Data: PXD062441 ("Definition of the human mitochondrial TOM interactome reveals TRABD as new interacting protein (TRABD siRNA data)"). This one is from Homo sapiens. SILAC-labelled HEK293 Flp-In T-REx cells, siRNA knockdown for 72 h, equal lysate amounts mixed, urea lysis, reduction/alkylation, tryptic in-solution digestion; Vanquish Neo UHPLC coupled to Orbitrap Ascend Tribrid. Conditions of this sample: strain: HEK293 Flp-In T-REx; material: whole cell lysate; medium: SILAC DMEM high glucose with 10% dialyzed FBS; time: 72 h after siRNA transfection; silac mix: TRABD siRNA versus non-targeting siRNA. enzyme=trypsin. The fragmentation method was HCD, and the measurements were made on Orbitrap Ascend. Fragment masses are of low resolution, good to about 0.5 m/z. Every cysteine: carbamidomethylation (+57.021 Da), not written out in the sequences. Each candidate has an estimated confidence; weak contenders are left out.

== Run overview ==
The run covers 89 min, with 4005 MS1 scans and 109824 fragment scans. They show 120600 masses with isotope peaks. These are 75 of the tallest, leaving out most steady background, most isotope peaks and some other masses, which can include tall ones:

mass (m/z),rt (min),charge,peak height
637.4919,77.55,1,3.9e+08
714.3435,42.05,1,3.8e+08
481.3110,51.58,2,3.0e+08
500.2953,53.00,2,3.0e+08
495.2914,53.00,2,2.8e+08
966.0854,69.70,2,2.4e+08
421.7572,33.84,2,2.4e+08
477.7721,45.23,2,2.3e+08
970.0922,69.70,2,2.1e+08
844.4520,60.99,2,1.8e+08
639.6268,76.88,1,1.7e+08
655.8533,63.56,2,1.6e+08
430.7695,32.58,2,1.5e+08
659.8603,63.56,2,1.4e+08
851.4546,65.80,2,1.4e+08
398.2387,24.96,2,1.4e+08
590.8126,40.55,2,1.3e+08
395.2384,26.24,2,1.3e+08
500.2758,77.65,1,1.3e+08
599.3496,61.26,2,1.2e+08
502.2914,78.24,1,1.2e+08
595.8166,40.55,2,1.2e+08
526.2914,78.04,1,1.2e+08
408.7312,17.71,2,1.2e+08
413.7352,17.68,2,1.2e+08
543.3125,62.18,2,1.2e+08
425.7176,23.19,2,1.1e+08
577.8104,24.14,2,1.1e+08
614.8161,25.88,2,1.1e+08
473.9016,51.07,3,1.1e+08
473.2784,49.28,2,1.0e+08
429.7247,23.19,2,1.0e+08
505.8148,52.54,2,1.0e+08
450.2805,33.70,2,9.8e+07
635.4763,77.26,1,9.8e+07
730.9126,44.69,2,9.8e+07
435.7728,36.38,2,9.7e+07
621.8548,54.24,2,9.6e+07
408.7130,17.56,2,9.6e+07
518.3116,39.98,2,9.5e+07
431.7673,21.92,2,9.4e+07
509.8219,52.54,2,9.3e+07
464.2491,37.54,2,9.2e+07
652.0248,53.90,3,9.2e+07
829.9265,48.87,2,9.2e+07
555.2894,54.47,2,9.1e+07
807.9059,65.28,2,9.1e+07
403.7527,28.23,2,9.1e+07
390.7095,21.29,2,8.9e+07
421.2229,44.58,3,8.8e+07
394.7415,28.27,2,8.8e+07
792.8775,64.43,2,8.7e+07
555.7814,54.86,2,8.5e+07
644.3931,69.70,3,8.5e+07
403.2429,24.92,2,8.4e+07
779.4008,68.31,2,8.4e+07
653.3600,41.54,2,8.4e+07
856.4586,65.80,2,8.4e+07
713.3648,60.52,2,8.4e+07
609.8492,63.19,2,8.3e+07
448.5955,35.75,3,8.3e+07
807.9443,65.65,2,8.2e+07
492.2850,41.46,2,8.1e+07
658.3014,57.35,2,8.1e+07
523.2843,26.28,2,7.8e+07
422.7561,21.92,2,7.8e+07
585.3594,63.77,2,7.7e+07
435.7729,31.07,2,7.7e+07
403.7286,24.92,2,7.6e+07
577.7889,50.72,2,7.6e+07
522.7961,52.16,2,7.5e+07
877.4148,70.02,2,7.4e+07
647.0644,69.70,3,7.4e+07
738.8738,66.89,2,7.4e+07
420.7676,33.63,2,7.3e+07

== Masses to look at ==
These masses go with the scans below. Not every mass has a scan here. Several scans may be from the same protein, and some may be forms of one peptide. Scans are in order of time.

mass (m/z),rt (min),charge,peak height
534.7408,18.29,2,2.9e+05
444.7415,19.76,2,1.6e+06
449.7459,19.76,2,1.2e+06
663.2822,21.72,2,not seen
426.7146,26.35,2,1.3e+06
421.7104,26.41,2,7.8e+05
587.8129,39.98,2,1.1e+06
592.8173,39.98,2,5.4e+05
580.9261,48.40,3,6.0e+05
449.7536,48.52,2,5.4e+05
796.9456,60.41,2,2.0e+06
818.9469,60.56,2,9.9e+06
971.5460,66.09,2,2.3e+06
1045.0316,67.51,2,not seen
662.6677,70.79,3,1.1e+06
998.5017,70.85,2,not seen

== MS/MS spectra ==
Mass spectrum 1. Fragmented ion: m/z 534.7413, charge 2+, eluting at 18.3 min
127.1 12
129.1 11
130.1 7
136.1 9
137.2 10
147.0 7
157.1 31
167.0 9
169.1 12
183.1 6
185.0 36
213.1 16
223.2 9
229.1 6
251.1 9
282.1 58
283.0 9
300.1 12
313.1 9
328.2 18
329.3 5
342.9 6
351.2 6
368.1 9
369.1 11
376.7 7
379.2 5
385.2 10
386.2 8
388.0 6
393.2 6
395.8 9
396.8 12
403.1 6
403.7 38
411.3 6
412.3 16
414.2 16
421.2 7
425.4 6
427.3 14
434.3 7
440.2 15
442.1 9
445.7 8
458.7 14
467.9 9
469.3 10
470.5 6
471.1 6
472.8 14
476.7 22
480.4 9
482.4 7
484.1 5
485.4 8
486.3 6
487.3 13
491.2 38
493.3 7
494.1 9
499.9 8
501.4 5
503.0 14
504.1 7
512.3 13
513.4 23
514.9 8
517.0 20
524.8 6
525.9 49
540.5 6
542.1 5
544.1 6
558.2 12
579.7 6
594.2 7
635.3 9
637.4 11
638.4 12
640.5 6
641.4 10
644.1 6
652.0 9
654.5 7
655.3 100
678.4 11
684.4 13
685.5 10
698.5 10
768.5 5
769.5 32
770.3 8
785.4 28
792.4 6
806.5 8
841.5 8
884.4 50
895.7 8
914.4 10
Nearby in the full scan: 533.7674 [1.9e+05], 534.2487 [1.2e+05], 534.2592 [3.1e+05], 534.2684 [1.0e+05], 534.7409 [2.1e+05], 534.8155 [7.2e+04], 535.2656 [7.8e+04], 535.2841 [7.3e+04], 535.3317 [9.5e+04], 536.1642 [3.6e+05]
Possible identities:
1) SPDNPMNQR(+10) - 99%
From: Coiled-coil domain-containing protein 124 (CCDC124, Q96CT7)
Assignments: 655.3 = y5 | 282.1 = b3-H2O | 884.4 = y7 | 525.9 = prec-H2O++ | 491.2 = y8++ | 185.0 = y1 or b2 | 769.5 = y6 | 157.1 = a2 | 328.2 = y5++ | 414.2 = b4 | 427.3 = y3 | 558.2 = y4 | 300.1 = b3 | 385.2 = y6++ | 313.1 = y2 | 770.3 = y6 isotope | 493.3 = b5-H2O

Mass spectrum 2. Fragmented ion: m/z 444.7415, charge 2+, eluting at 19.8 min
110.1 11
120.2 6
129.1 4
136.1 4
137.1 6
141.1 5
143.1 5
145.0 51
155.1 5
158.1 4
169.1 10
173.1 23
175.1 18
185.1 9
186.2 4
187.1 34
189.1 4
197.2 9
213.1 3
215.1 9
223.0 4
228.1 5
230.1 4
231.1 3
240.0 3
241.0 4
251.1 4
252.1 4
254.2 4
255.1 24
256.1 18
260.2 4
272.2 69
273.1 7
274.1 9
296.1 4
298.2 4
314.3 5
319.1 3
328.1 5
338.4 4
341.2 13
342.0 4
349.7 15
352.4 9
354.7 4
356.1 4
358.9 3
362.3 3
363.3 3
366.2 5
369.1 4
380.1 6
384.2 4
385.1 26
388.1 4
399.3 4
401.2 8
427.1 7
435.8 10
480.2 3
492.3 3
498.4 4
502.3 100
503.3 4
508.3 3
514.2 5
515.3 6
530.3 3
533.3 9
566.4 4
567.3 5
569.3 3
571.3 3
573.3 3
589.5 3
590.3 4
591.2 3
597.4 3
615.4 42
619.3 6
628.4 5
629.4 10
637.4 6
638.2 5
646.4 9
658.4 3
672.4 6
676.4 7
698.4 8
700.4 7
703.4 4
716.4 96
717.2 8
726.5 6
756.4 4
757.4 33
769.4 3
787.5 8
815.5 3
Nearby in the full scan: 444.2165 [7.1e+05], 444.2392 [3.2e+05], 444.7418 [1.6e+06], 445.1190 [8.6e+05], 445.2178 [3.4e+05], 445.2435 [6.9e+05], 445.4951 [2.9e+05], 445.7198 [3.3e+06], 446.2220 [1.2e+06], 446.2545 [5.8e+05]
Possible identities:
1) TATITEPR - 99%
From: 116 kDa U5 small nuclear ribonucleoprotein component (EFTUD2, Q15029)
Assignments: 502.3 = y4 | 716.4 = y6 | 272.2 = y2 | 145.0 = a2 | 615.4 = y5 | 255.1 = y2-NH3 | 173.1 = b2 | 175.1 = y1 | 349.7 = y6-H2O++ | 435.8 = prec-H2O++ | 274.1 = b3 | 401.2 = y3 | 698.4 = y6-H2O | 787.5 = y7 | 155.1 = b2-H2O | 384.2 = y3-NH3 | 503.3 = y4 isotope | 158.1 = y1-NH3 | 769.4 = y7-H2O

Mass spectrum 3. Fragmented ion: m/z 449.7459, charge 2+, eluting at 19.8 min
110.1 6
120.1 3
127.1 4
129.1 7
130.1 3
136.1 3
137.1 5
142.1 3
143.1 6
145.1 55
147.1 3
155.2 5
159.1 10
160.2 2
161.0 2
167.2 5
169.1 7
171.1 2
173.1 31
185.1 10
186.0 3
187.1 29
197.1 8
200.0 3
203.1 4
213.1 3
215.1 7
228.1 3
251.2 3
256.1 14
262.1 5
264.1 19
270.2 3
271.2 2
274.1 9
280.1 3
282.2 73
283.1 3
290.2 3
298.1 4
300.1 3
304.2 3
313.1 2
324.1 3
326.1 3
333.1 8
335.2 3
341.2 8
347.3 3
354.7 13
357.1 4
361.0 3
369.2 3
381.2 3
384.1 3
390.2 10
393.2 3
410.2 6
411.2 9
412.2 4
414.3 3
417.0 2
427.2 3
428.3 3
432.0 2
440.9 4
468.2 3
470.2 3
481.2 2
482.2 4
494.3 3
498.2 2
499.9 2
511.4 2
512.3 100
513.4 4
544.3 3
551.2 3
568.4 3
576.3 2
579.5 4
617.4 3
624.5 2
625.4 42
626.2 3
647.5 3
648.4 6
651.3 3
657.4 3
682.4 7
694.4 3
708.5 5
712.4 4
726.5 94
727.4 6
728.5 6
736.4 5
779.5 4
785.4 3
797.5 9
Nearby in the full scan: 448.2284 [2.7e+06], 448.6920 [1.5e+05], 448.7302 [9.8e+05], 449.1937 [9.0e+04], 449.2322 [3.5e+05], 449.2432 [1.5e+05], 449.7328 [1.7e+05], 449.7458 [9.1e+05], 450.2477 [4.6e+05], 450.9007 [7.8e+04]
Relative to scan 2, the neutral mass is about 10.01 Da heavier. Recurring here: that scan's b2 and b3. Shifted by that mass: scan 2's y1 to 185.1, y2 to 282.2, y3 to 411.2, y4 to 512.3, y5 to 625.4.
Possible identities:
1) TATITEPR(+10) - 99%
From: 116 kDa U5 small nuclear ribonucleoprotein component (EFTUD2, Q15029)
Assignments: 512.3 = y4 | 726.5 = y6 | 282.2 = y2 | 145.1 = a2 | 625.4 = y5 | 173.1 = b2 | 264.1 = y2-H2O | 256.1 = b3-H2O | 354.7 = y6-H2O++ | 185.1 = y1 | 390.2 = y7-H2O++ | 274.1 = b3 | 411.2 = y3 | 797.5 = y7 | 727.4 = y6 isotope | 155.2 = b2-H2O | 167.2 = y1-H2O | 513.4 = y4 isotope | 626.2 = y5 isotope | 470.2 = b5-H2O | 494.3 = y4-H2O | 393.2 = y3-H2O | 617.4 = b6 | 369.2 = b4-H2O

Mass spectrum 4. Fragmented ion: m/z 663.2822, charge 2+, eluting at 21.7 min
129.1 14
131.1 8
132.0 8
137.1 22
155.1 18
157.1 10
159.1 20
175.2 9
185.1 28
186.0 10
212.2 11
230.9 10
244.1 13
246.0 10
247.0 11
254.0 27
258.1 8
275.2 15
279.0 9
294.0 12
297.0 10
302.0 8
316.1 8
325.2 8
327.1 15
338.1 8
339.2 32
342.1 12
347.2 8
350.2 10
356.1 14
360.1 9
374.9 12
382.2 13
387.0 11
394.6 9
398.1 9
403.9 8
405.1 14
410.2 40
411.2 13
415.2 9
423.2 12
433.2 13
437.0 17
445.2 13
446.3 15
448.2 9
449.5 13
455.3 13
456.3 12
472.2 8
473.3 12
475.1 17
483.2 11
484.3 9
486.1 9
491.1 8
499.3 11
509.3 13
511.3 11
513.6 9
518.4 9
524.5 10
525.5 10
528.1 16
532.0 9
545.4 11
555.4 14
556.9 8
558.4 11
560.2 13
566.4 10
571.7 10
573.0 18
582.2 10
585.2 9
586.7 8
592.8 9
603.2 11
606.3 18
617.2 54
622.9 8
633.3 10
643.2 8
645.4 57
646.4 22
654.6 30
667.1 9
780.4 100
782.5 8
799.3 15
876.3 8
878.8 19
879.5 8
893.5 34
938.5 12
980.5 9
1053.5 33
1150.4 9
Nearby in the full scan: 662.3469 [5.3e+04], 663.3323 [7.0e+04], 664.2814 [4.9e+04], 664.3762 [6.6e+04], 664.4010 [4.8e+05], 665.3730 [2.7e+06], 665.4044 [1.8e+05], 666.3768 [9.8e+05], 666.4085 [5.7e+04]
Possible identities:
1) TGNCLYGNTCR(+10) - 99%
From: Zinc finger CCCH domain-containing protein 13 (ZC3H13, Q5T200)
Assignments: 780.4 = y6 | 617.2 = y5 | 893.5 = y7 | 1053.5 = y8 | 654.6 = prec-H2O++ | 185.1 = y1 | 159.1 = b2 | 446.3 = y3 | 433.2 = b4 | 560.2 = y4 | 415.2 = b4-H2O | 131.1 = a2

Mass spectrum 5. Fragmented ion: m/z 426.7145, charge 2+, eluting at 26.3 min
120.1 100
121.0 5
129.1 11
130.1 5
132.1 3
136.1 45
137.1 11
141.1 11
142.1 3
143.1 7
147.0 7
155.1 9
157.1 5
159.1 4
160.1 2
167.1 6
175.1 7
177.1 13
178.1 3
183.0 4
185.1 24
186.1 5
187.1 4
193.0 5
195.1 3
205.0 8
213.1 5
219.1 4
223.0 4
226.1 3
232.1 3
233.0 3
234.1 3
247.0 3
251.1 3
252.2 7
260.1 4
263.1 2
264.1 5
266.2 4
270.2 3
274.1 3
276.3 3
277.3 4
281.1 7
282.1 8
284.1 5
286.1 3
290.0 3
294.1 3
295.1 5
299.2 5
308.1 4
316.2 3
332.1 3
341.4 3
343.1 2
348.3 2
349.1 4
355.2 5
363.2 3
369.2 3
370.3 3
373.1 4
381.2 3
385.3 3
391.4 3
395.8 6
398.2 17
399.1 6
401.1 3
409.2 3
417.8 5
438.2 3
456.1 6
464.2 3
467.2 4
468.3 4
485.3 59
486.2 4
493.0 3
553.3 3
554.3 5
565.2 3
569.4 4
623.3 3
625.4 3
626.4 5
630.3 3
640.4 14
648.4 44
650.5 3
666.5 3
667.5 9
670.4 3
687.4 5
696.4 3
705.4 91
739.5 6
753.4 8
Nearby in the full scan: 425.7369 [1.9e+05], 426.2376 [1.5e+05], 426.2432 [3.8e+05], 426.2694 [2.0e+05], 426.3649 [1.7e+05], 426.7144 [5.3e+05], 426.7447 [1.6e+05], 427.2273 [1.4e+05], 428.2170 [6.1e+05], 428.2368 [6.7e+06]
Possible identities:
1) FGYSVNR(+10) - 99%
From: Nucleolar protein 16 (NOP16, Q9Y3C1)
Assignments: 705.4 = y6 | 485.3 = y4 | 136.1 = imm Y | 648.4 = y5 | 185.1 = y1 | 398.2 = y3 | 640.4 = a6 | 177.1 = a2 | 205.0 = b2 | 399.1 = y3 isotope | 299.2 = y2 | 554.3 = b5 | 486.2 = y4 isotope

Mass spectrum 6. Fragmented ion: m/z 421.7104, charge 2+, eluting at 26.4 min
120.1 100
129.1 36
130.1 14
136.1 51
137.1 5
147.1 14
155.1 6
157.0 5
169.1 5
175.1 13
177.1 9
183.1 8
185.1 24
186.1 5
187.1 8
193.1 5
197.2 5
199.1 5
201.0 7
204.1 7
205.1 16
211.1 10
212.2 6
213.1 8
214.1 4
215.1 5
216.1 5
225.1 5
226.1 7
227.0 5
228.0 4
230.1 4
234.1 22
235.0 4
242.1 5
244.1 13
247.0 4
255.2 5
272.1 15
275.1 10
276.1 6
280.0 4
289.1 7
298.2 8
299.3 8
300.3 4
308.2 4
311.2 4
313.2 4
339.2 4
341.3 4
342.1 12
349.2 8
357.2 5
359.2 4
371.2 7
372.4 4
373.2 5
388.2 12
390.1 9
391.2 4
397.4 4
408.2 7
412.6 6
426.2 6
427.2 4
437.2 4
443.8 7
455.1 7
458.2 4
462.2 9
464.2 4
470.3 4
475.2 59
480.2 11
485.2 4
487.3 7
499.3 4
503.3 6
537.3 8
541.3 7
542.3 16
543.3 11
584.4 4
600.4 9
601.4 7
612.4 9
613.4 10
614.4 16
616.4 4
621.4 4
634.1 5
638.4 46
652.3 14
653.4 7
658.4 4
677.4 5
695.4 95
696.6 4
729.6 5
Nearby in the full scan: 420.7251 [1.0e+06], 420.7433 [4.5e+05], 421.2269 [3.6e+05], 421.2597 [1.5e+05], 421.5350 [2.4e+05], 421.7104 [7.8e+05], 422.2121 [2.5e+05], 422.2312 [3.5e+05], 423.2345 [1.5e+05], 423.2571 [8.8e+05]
Compared with scan 5, this peptide measures about 10.01 Da lighter. Recurring here: scan 5's b2. Shifted by that mass: scan 5's y1 to 175.1, y2 to 289.1, y3 to 388.2, y4 to 475.2, y5 to 638.4.
Possible identities:
1) FGYSVNR - 99%
From: Nucleolar protein 16 (NOP16, Q9Y3C1)
Assignments: 695.4 = y6 | 475.2 = y4 | 136.1 = imm Y | 638.4 = y5 | 205.1 = b2 | 272.1 = y2-NH3 | 175.1 = y1 | 388.2 = y3 | 177.1 = a2 | 187.1 = b2-H2O | 289.1 = y2 | 455.1 = b4 | 371.2 = y3-NH3 | 458.2 = y4-NH3 | 437.2 = b4-H2O | 696.6 = y6 isotope

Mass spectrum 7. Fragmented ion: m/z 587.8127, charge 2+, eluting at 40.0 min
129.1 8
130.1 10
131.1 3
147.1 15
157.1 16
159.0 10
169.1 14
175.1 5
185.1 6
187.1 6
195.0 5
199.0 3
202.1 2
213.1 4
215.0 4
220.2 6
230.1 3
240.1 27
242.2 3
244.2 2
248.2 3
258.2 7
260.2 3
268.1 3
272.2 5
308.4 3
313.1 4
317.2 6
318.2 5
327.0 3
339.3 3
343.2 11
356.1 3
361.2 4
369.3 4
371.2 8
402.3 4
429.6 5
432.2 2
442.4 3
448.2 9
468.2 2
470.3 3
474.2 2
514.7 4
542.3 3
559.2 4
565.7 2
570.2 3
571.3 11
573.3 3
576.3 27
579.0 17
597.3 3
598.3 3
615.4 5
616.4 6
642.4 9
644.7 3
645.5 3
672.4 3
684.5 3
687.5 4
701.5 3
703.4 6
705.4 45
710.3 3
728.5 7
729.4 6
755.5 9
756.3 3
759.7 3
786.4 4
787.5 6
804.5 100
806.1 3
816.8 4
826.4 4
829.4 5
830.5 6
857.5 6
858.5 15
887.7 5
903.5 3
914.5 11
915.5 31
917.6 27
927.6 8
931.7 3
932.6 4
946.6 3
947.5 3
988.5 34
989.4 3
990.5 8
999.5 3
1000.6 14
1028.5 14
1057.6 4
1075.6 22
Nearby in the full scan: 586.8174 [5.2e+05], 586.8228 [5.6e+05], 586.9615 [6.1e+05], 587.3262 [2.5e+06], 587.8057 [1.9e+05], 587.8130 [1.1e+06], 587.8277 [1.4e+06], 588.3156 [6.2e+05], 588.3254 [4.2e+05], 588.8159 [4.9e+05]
Possible identities:
1) VSAIVEQSWR - 99%
From: Ubiquitin-conjugating enzyme E2 A (UBE2A, P49459)
Assignments: 804.5 = y6 | 705.4 = y5 | 988.5 = y8 | 917.6 = y7 | 240.1 = b3-H2O | 576.3 = y4 | 1075.6 = y9 | 579.0 = prec-H2O++ | 157.1 = y1-H2O | 1000.6 = b9 | 169.1 = b2-H2O | 343.2 = a4 or y2-H2O | 448.2 = y3 | 371.2 = b4 | 258.2 = b3 | 187.1 = b2 | 175.1 = y1 | 361.2 = y2 | 1057.6 = y9-H2O | 230.1 = a3 | 989.4 = y8 isotope | 470.3 = b5

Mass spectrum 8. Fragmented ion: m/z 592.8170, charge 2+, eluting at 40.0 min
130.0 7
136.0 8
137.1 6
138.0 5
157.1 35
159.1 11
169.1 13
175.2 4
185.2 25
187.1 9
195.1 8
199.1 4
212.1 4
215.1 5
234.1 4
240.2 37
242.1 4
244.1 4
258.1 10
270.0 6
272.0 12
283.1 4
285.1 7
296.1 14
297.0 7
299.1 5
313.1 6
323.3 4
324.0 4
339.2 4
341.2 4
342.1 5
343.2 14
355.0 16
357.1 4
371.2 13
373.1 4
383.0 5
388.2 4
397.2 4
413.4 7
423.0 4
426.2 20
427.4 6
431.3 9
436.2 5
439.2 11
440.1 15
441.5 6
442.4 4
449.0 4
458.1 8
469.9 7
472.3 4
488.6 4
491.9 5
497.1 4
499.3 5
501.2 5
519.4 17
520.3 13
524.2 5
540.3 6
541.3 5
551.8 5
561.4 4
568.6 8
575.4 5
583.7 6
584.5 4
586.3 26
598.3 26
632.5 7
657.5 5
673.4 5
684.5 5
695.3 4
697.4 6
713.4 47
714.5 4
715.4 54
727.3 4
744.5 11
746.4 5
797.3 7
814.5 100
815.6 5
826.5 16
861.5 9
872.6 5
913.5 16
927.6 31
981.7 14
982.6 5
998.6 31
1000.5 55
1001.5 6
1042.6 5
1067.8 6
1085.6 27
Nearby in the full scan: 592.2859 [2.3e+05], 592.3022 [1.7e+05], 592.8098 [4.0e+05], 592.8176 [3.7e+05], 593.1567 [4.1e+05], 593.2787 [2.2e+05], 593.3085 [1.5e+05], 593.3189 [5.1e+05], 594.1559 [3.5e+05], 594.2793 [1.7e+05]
Relative to scan 7, this peptide measures about 10.01 Da heavier. The peaks in common include that scan's b2, b3 and b9. Shifted by that mass: that scan's y1 to 185.2, y4 to 586.3, y5 to 715.4, y6 to 814.5, y7 to 927.6.
Possible identities:
1) VSAIVEQSWR(+10) - 99%
From: Ubiquitin-conjugating enzyme E2 A (UBE2A, P49459)
Assignments: 814.5 = y6 | 1000.5 = b9 | 715.4 = y5 | 240.2 = b3-H2O | 927.6 = y7 | 998.6 = y8 | 1085.6 = y9 | 586.3 = y4 | 185.2 = y1 | 343.2 = a4 | 371.2 = y2 or b4 | 169.1 = b2-H2O | 159.1 = imm W | 258.1 = b3 | 187.1 = b2 | 1001.5 = b9 isotope | 697.4 = y5-H2O | 815.6 = y6 isotope | 727.3 = b7

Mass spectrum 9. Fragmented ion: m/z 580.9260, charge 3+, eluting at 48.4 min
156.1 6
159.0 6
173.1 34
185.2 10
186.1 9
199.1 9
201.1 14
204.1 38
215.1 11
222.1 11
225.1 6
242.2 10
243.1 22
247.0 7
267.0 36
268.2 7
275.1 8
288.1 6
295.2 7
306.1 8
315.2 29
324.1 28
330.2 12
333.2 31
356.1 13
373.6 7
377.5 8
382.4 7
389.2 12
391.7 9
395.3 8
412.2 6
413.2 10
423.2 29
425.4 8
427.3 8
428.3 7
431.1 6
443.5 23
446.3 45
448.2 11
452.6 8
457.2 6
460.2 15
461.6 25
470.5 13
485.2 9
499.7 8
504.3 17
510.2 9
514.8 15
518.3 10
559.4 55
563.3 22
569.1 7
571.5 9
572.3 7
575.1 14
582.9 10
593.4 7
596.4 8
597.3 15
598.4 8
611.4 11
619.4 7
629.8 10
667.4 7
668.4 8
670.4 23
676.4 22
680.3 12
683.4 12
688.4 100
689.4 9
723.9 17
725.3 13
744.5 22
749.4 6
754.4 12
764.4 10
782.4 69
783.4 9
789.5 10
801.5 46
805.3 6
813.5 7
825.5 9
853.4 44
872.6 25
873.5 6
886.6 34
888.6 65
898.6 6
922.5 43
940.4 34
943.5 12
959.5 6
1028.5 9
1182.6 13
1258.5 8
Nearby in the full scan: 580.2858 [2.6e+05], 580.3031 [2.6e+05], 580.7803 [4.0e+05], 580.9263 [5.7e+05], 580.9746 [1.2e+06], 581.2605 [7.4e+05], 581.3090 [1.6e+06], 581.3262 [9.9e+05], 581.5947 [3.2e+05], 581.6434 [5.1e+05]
Possible identities:
1) MYSTDDGVQFHAFGR(+10) - 99%
From: 116 kDa U5 small nuclear ribonucleoprotein component (EFTUD2, Q15029)
Assignments: 267.0 = a2 | 872.6 = y7 | 744.5 = y6 | 723.9 = y13++ | 460.2 = y4 | 514.8 = y9++ | 597.3 = y5 | 575.1 = prec-H2O+++ | 389.2 = y3 | 680.3 = y12++ | 629.8 = y11++ | 242.2 = y2 | 185.2 = y1 | 1028.5 = y9 | 1258.5 = y11 | 295.2 = b2 | 805.3 = y14++ | 873.5 = y7 isotope | 225.1 = y2-NH3

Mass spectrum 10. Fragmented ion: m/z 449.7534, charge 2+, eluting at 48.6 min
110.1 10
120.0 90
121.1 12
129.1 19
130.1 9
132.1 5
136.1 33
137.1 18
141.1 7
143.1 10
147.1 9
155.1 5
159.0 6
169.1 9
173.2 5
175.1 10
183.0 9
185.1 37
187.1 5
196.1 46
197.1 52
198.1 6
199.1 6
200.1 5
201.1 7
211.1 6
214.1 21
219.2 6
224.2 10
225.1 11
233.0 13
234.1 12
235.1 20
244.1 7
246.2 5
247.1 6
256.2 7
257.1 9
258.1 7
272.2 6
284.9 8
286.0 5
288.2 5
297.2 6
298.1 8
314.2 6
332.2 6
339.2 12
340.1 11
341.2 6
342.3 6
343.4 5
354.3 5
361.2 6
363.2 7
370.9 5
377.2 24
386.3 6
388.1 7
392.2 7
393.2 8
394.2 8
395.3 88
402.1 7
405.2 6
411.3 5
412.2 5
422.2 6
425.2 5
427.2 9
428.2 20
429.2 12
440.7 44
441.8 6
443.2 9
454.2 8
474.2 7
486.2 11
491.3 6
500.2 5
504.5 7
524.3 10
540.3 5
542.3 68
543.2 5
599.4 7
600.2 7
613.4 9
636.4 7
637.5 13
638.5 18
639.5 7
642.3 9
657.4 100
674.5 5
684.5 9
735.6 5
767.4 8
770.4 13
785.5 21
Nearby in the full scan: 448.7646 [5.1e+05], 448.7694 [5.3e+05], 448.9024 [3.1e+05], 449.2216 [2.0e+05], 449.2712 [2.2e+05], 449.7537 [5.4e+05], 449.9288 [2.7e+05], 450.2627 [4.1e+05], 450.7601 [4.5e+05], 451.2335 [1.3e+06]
Possible identities:
1) QIDFPLR(+10) - 99%
From: Insulin-like growth factor 2 mRNA-binding protein 2 (IGF2BP2, Q9Y6M1)
Assignments: 657.4 = y5 | 120.0 = imm F | 395.3 = y3 | 542.3 = y4 | 440.7 = prec-H2O++ | 185.1 = y1 | 377.2 = y3-H2O | 214.1 = a2 | 770.4 = y6 | 339.2 = b3-H2O | 225.1 = b2-NH3 | 486.2 = b4-H2O | 224.2 = b2-H2O | 298.1 = y2 | 543.2 = y4 isotope

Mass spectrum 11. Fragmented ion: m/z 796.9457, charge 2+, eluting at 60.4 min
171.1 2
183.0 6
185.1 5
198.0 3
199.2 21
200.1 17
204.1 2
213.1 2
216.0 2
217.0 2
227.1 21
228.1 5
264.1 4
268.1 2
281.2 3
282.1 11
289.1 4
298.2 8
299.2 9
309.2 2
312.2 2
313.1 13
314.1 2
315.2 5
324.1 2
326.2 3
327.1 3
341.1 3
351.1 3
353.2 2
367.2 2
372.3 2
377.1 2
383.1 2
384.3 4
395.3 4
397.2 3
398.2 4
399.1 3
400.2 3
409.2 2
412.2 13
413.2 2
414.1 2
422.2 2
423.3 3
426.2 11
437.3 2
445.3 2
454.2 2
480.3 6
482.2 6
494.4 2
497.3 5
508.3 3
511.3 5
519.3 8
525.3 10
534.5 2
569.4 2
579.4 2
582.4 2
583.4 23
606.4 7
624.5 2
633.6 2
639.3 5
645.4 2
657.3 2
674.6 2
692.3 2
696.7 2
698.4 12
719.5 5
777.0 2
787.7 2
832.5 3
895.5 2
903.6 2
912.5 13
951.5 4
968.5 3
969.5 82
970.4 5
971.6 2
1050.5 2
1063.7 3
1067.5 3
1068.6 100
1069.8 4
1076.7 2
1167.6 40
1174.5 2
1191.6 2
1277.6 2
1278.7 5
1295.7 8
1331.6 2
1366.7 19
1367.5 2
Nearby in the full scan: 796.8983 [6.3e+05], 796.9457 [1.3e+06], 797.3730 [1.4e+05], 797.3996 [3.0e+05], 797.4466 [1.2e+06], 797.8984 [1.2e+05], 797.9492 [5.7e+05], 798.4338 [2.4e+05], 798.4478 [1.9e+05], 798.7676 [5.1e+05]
Possible identities:
1) ILAQVVGDVDTSLPR(+10) - 99%
From: 116 kDa U5 small nuclear ribonucleoprotein component (EFTUD2, Q15029)
Assignments: 1068.6 = y10 | 969.5 = y9 | 1167.6 = y11 | 583.4 = y5 | 227.1 = b2 | 199.2 = a2 | 1366.7 = y13 | 912.5 = y8 | 698.4 = y6 | 426.2 = b4 | 282.1 = y2 | 525.3 = b5 | 298.2 = b3 | 1295.7 = y12 | 606.4 = b6-H2O | 482.2 = y4 | 497.3 = a5 | 970.4 = y9 isotope | 1278.7 = y12-NH3 | 185.1 = y1 | 264.1 = y2-H2O | 1069.8 = y10 isotope | 395.3 = y3 | 951.5 = y9-H2O | 508.3 = b5-NH3 | 1277.6 = y12-H2O | 409.2 = b4-NH3 | 624.5 = b6

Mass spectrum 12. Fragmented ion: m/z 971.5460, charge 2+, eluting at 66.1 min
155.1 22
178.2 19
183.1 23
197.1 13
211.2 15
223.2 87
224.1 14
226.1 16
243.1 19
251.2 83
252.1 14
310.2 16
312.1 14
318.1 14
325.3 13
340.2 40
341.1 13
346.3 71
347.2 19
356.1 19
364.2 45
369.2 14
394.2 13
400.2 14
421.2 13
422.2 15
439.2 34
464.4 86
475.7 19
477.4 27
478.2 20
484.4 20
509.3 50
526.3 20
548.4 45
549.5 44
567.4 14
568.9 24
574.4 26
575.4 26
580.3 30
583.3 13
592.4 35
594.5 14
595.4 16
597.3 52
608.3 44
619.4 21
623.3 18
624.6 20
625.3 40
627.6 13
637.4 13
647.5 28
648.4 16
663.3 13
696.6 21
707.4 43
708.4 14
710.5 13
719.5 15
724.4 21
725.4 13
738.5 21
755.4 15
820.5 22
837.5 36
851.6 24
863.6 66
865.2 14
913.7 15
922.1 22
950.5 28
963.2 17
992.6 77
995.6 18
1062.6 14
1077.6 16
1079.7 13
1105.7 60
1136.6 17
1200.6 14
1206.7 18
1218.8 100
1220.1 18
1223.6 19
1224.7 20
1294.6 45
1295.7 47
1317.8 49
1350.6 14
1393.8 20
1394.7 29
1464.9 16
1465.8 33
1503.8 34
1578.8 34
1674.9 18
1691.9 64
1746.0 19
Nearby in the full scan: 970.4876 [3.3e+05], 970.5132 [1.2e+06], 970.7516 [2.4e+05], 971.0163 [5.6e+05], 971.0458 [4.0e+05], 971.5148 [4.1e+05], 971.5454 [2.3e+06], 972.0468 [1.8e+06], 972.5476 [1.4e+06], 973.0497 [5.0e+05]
Possible identities:
1) VPAGNWVLIEGVDQPIVK(+8) - 99%
From: 116 kDa U5 small nuclear ribonucleoprotein component (EFTUD2, Q15029)
Assignments: 1218.8 = y11 | 464.4 = y4 | 992.6 = y9 | 863.6 = y8 | 1105.7 = y10 | 597.3 = a6 | 1317.8 = y12 | 608.3 = b6-NH3 | 707.4 = y6 | 625.3 = b6 | 837.5 = b8 | 592.4 = y5 | 439.2 = b5 | 1503.8 = y13 | 950.5 = b9 | 574.4 = y5-H2O | 155.1 = y1 | 922.1 = y17++ | 820.5 = b8-NH3 | 724.4 = b7 | 1746.0 = y16 | 1674.9 = y15 | 1136.6 = b11 | 422.2 = b5-NH3 | 1350.6 = b13 | 708.4 = y6 isotope | 1062.6 = b10-NH3 | 1079.7 = b10 | 325.3 = b4 | 421.2 = b5-H2O | 197.1 = b2

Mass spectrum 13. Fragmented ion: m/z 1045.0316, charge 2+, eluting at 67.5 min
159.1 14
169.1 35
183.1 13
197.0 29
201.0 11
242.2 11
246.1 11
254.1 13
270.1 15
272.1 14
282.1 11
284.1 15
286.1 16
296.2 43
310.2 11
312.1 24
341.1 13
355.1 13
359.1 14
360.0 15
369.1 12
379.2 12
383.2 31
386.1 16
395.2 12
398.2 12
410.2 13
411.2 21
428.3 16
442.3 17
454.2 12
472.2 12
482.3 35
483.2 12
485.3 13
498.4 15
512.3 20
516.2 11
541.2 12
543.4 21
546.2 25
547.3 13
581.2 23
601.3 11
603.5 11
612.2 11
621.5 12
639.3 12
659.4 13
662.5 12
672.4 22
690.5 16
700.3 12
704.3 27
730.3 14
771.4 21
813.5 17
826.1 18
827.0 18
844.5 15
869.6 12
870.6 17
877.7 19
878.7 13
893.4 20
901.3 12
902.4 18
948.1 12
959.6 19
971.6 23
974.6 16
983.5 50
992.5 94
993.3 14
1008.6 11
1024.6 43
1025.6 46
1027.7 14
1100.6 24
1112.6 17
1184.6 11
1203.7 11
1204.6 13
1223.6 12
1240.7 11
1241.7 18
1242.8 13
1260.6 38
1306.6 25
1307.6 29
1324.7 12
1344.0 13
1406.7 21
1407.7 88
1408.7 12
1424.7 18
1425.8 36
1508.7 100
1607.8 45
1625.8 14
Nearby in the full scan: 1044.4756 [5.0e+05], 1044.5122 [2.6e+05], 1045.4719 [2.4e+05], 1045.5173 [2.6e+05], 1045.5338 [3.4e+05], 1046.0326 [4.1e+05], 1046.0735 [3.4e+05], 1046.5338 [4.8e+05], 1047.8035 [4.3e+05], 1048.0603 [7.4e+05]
Possible identities:
1) VADPVVTFCETVVETSSLK(+8) - 99%
From: 116 kDa U5 small nuclear ribonucleoprotein component (EFTUD2, Q15029)
Assignments: 1508.7 = y13 | 1407.7 = y12 | 1607.8 = y14 | 1260.6 = y11 | 482.3 = b5 | 383.2 = b4 | 704.3 = y12++ | 1100.6 = y10 | 581.2 = b6 | 971.6 = y9 | 672.4 = y6 | 771.4 = y7 | 543.4 = y5 | 442.3 = y4 | 870.6 = y8 | 286.1 = b3 | 355.1 = y3 or a4 | 483.2 = b5 isotope | 454.2 = a5 | 1408.7 = y12 isotope

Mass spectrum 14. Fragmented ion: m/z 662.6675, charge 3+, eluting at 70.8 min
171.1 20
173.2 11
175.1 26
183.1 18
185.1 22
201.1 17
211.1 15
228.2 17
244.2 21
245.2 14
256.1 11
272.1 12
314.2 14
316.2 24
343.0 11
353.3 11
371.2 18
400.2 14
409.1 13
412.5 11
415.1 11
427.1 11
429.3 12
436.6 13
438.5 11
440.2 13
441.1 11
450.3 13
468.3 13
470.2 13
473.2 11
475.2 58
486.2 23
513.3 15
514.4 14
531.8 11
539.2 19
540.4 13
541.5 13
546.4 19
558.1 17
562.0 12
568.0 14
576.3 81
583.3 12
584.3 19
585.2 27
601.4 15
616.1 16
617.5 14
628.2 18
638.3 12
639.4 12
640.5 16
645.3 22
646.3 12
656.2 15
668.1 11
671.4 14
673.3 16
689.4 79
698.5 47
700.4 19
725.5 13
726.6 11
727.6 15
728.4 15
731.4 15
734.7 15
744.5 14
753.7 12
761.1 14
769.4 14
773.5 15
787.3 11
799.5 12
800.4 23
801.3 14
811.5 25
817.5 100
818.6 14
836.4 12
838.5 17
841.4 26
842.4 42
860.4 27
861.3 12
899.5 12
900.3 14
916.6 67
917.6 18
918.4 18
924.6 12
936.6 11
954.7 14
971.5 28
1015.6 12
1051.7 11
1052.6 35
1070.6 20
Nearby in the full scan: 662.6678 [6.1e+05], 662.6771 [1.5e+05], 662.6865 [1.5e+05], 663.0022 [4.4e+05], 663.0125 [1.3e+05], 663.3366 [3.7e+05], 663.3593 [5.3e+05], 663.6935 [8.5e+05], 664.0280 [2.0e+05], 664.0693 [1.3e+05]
Possible identities:
1) GLAEDIENEVVQITWNR - 99%
From: 116 kDa U5 small nuclear ribonucleoprotein component (EFTUD2, Q15029)
Assignments: 817.5 = y6 | 576.3 = y4 | 689.4 = y5 | 916.6 = y7 | 475.2 = y3 | 842.4 = b8 | 971.5 = b9 | 175.1 = y1 | 486.2 = b5 or b9++ | 171.1 = b2 | 371.2 = b4 | 917.6 = y7 isotope | 728.4 = b7 | 818.6 = y6 isotope | 671.4 = y5-H2O | 1015.6 = y8

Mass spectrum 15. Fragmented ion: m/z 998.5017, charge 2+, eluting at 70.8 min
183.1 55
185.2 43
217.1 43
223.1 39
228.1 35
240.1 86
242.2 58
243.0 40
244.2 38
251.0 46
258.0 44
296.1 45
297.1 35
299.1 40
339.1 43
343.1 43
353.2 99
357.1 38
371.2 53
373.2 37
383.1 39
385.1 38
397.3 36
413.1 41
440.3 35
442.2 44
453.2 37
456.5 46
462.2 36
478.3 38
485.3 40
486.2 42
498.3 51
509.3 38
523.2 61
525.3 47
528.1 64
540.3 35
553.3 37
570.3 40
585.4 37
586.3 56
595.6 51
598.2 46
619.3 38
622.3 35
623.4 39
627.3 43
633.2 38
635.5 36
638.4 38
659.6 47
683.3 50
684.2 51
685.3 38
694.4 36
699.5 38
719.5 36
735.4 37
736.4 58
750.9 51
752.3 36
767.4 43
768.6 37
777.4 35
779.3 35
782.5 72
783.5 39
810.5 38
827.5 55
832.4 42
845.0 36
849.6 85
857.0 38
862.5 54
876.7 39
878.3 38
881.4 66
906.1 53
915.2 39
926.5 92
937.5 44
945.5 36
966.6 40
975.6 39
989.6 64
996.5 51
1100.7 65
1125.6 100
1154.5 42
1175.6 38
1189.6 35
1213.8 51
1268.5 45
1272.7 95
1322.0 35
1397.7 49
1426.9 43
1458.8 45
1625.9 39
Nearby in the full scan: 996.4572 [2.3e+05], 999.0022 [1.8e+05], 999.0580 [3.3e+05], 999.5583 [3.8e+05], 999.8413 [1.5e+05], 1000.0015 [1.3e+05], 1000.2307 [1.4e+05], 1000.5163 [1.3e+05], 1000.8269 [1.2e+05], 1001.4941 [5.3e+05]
Against scan 14, the neutral mass is about 10.01 Da heavier. Recurring here: that scan's b4. Shifted by that mass: scan 14's y1 to 185.2, y3 to 485.3, y4 to 586.3, y6 to 827.5, y7 to 926.5.
Possible identities:
1) GLAEDIENEVVQITWNR(+10) - 99%
From: 116 kDa U5 small nuclear ribonucleoprotein component (EFTUD2, Q15029)
Assignments: 353.2 = b4-H2O | 926.5 = y7 | 989.6 = prec-H2O++ | 242.2 = b3 | 586.3 = y4 | 827.5 = y6 | 371.2 = b4 | 1397.7 = y11 | 1268.5 = y10 | 185.2 = y1 | 1154.5 = y9 | 486.2 = b5 | 299.1 = y2 | 485.3 = y3 | 1625.9 = y13 | 699.5 = y5 or y11++

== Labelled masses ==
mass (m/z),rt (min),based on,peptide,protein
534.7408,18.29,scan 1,SPDNPMNQR(+10),CCDC124
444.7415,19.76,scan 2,TATITEPR,EFTUD2
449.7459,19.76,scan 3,TATITEPR(+10),EFTUD2
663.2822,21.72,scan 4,TGNCLYGNTCR(+10),ZC3H13
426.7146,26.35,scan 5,FGYSVNR(+10),NOP16
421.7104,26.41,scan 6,FGYSVNR,NOP16
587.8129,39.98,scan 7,VSAIVEQSWR,UBE2A
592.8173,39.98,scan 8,VSAIVEQSWR(+10),UBE2A
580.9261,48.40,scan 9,MYSTDDGVQFHAFGR(+10),EFTUD2
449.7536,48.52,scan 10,QIDFPLR(+10),IGF2BP2
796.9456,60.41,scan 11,ILAQVVGDVDTSLPR(+10),EFTUD2
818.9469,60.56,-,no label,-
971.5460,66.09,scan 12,VPAGNWVLIEGVDQPIVK(+8),EFTUD2
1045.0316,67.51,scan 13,VADPVVTFCETVVETSSLK(+8),EFTUD2
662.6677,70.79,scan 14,GLAEDIENEVVQITWNR,EFTUD2
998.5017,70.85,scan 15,GLAEDIENEVVQITWNR(+10),EFTUD2

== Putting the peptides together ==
- Scans 2, 3, 9, 11, 12, 13, 14 and 15: 6 peptides of 116 kDa U5 small nuclear ribonucleoprotein component (EFTUD2, Q15029). These scans cover residues 380-394, 481-495, 544-569, 655-673 and 695-711 of its 972 residues.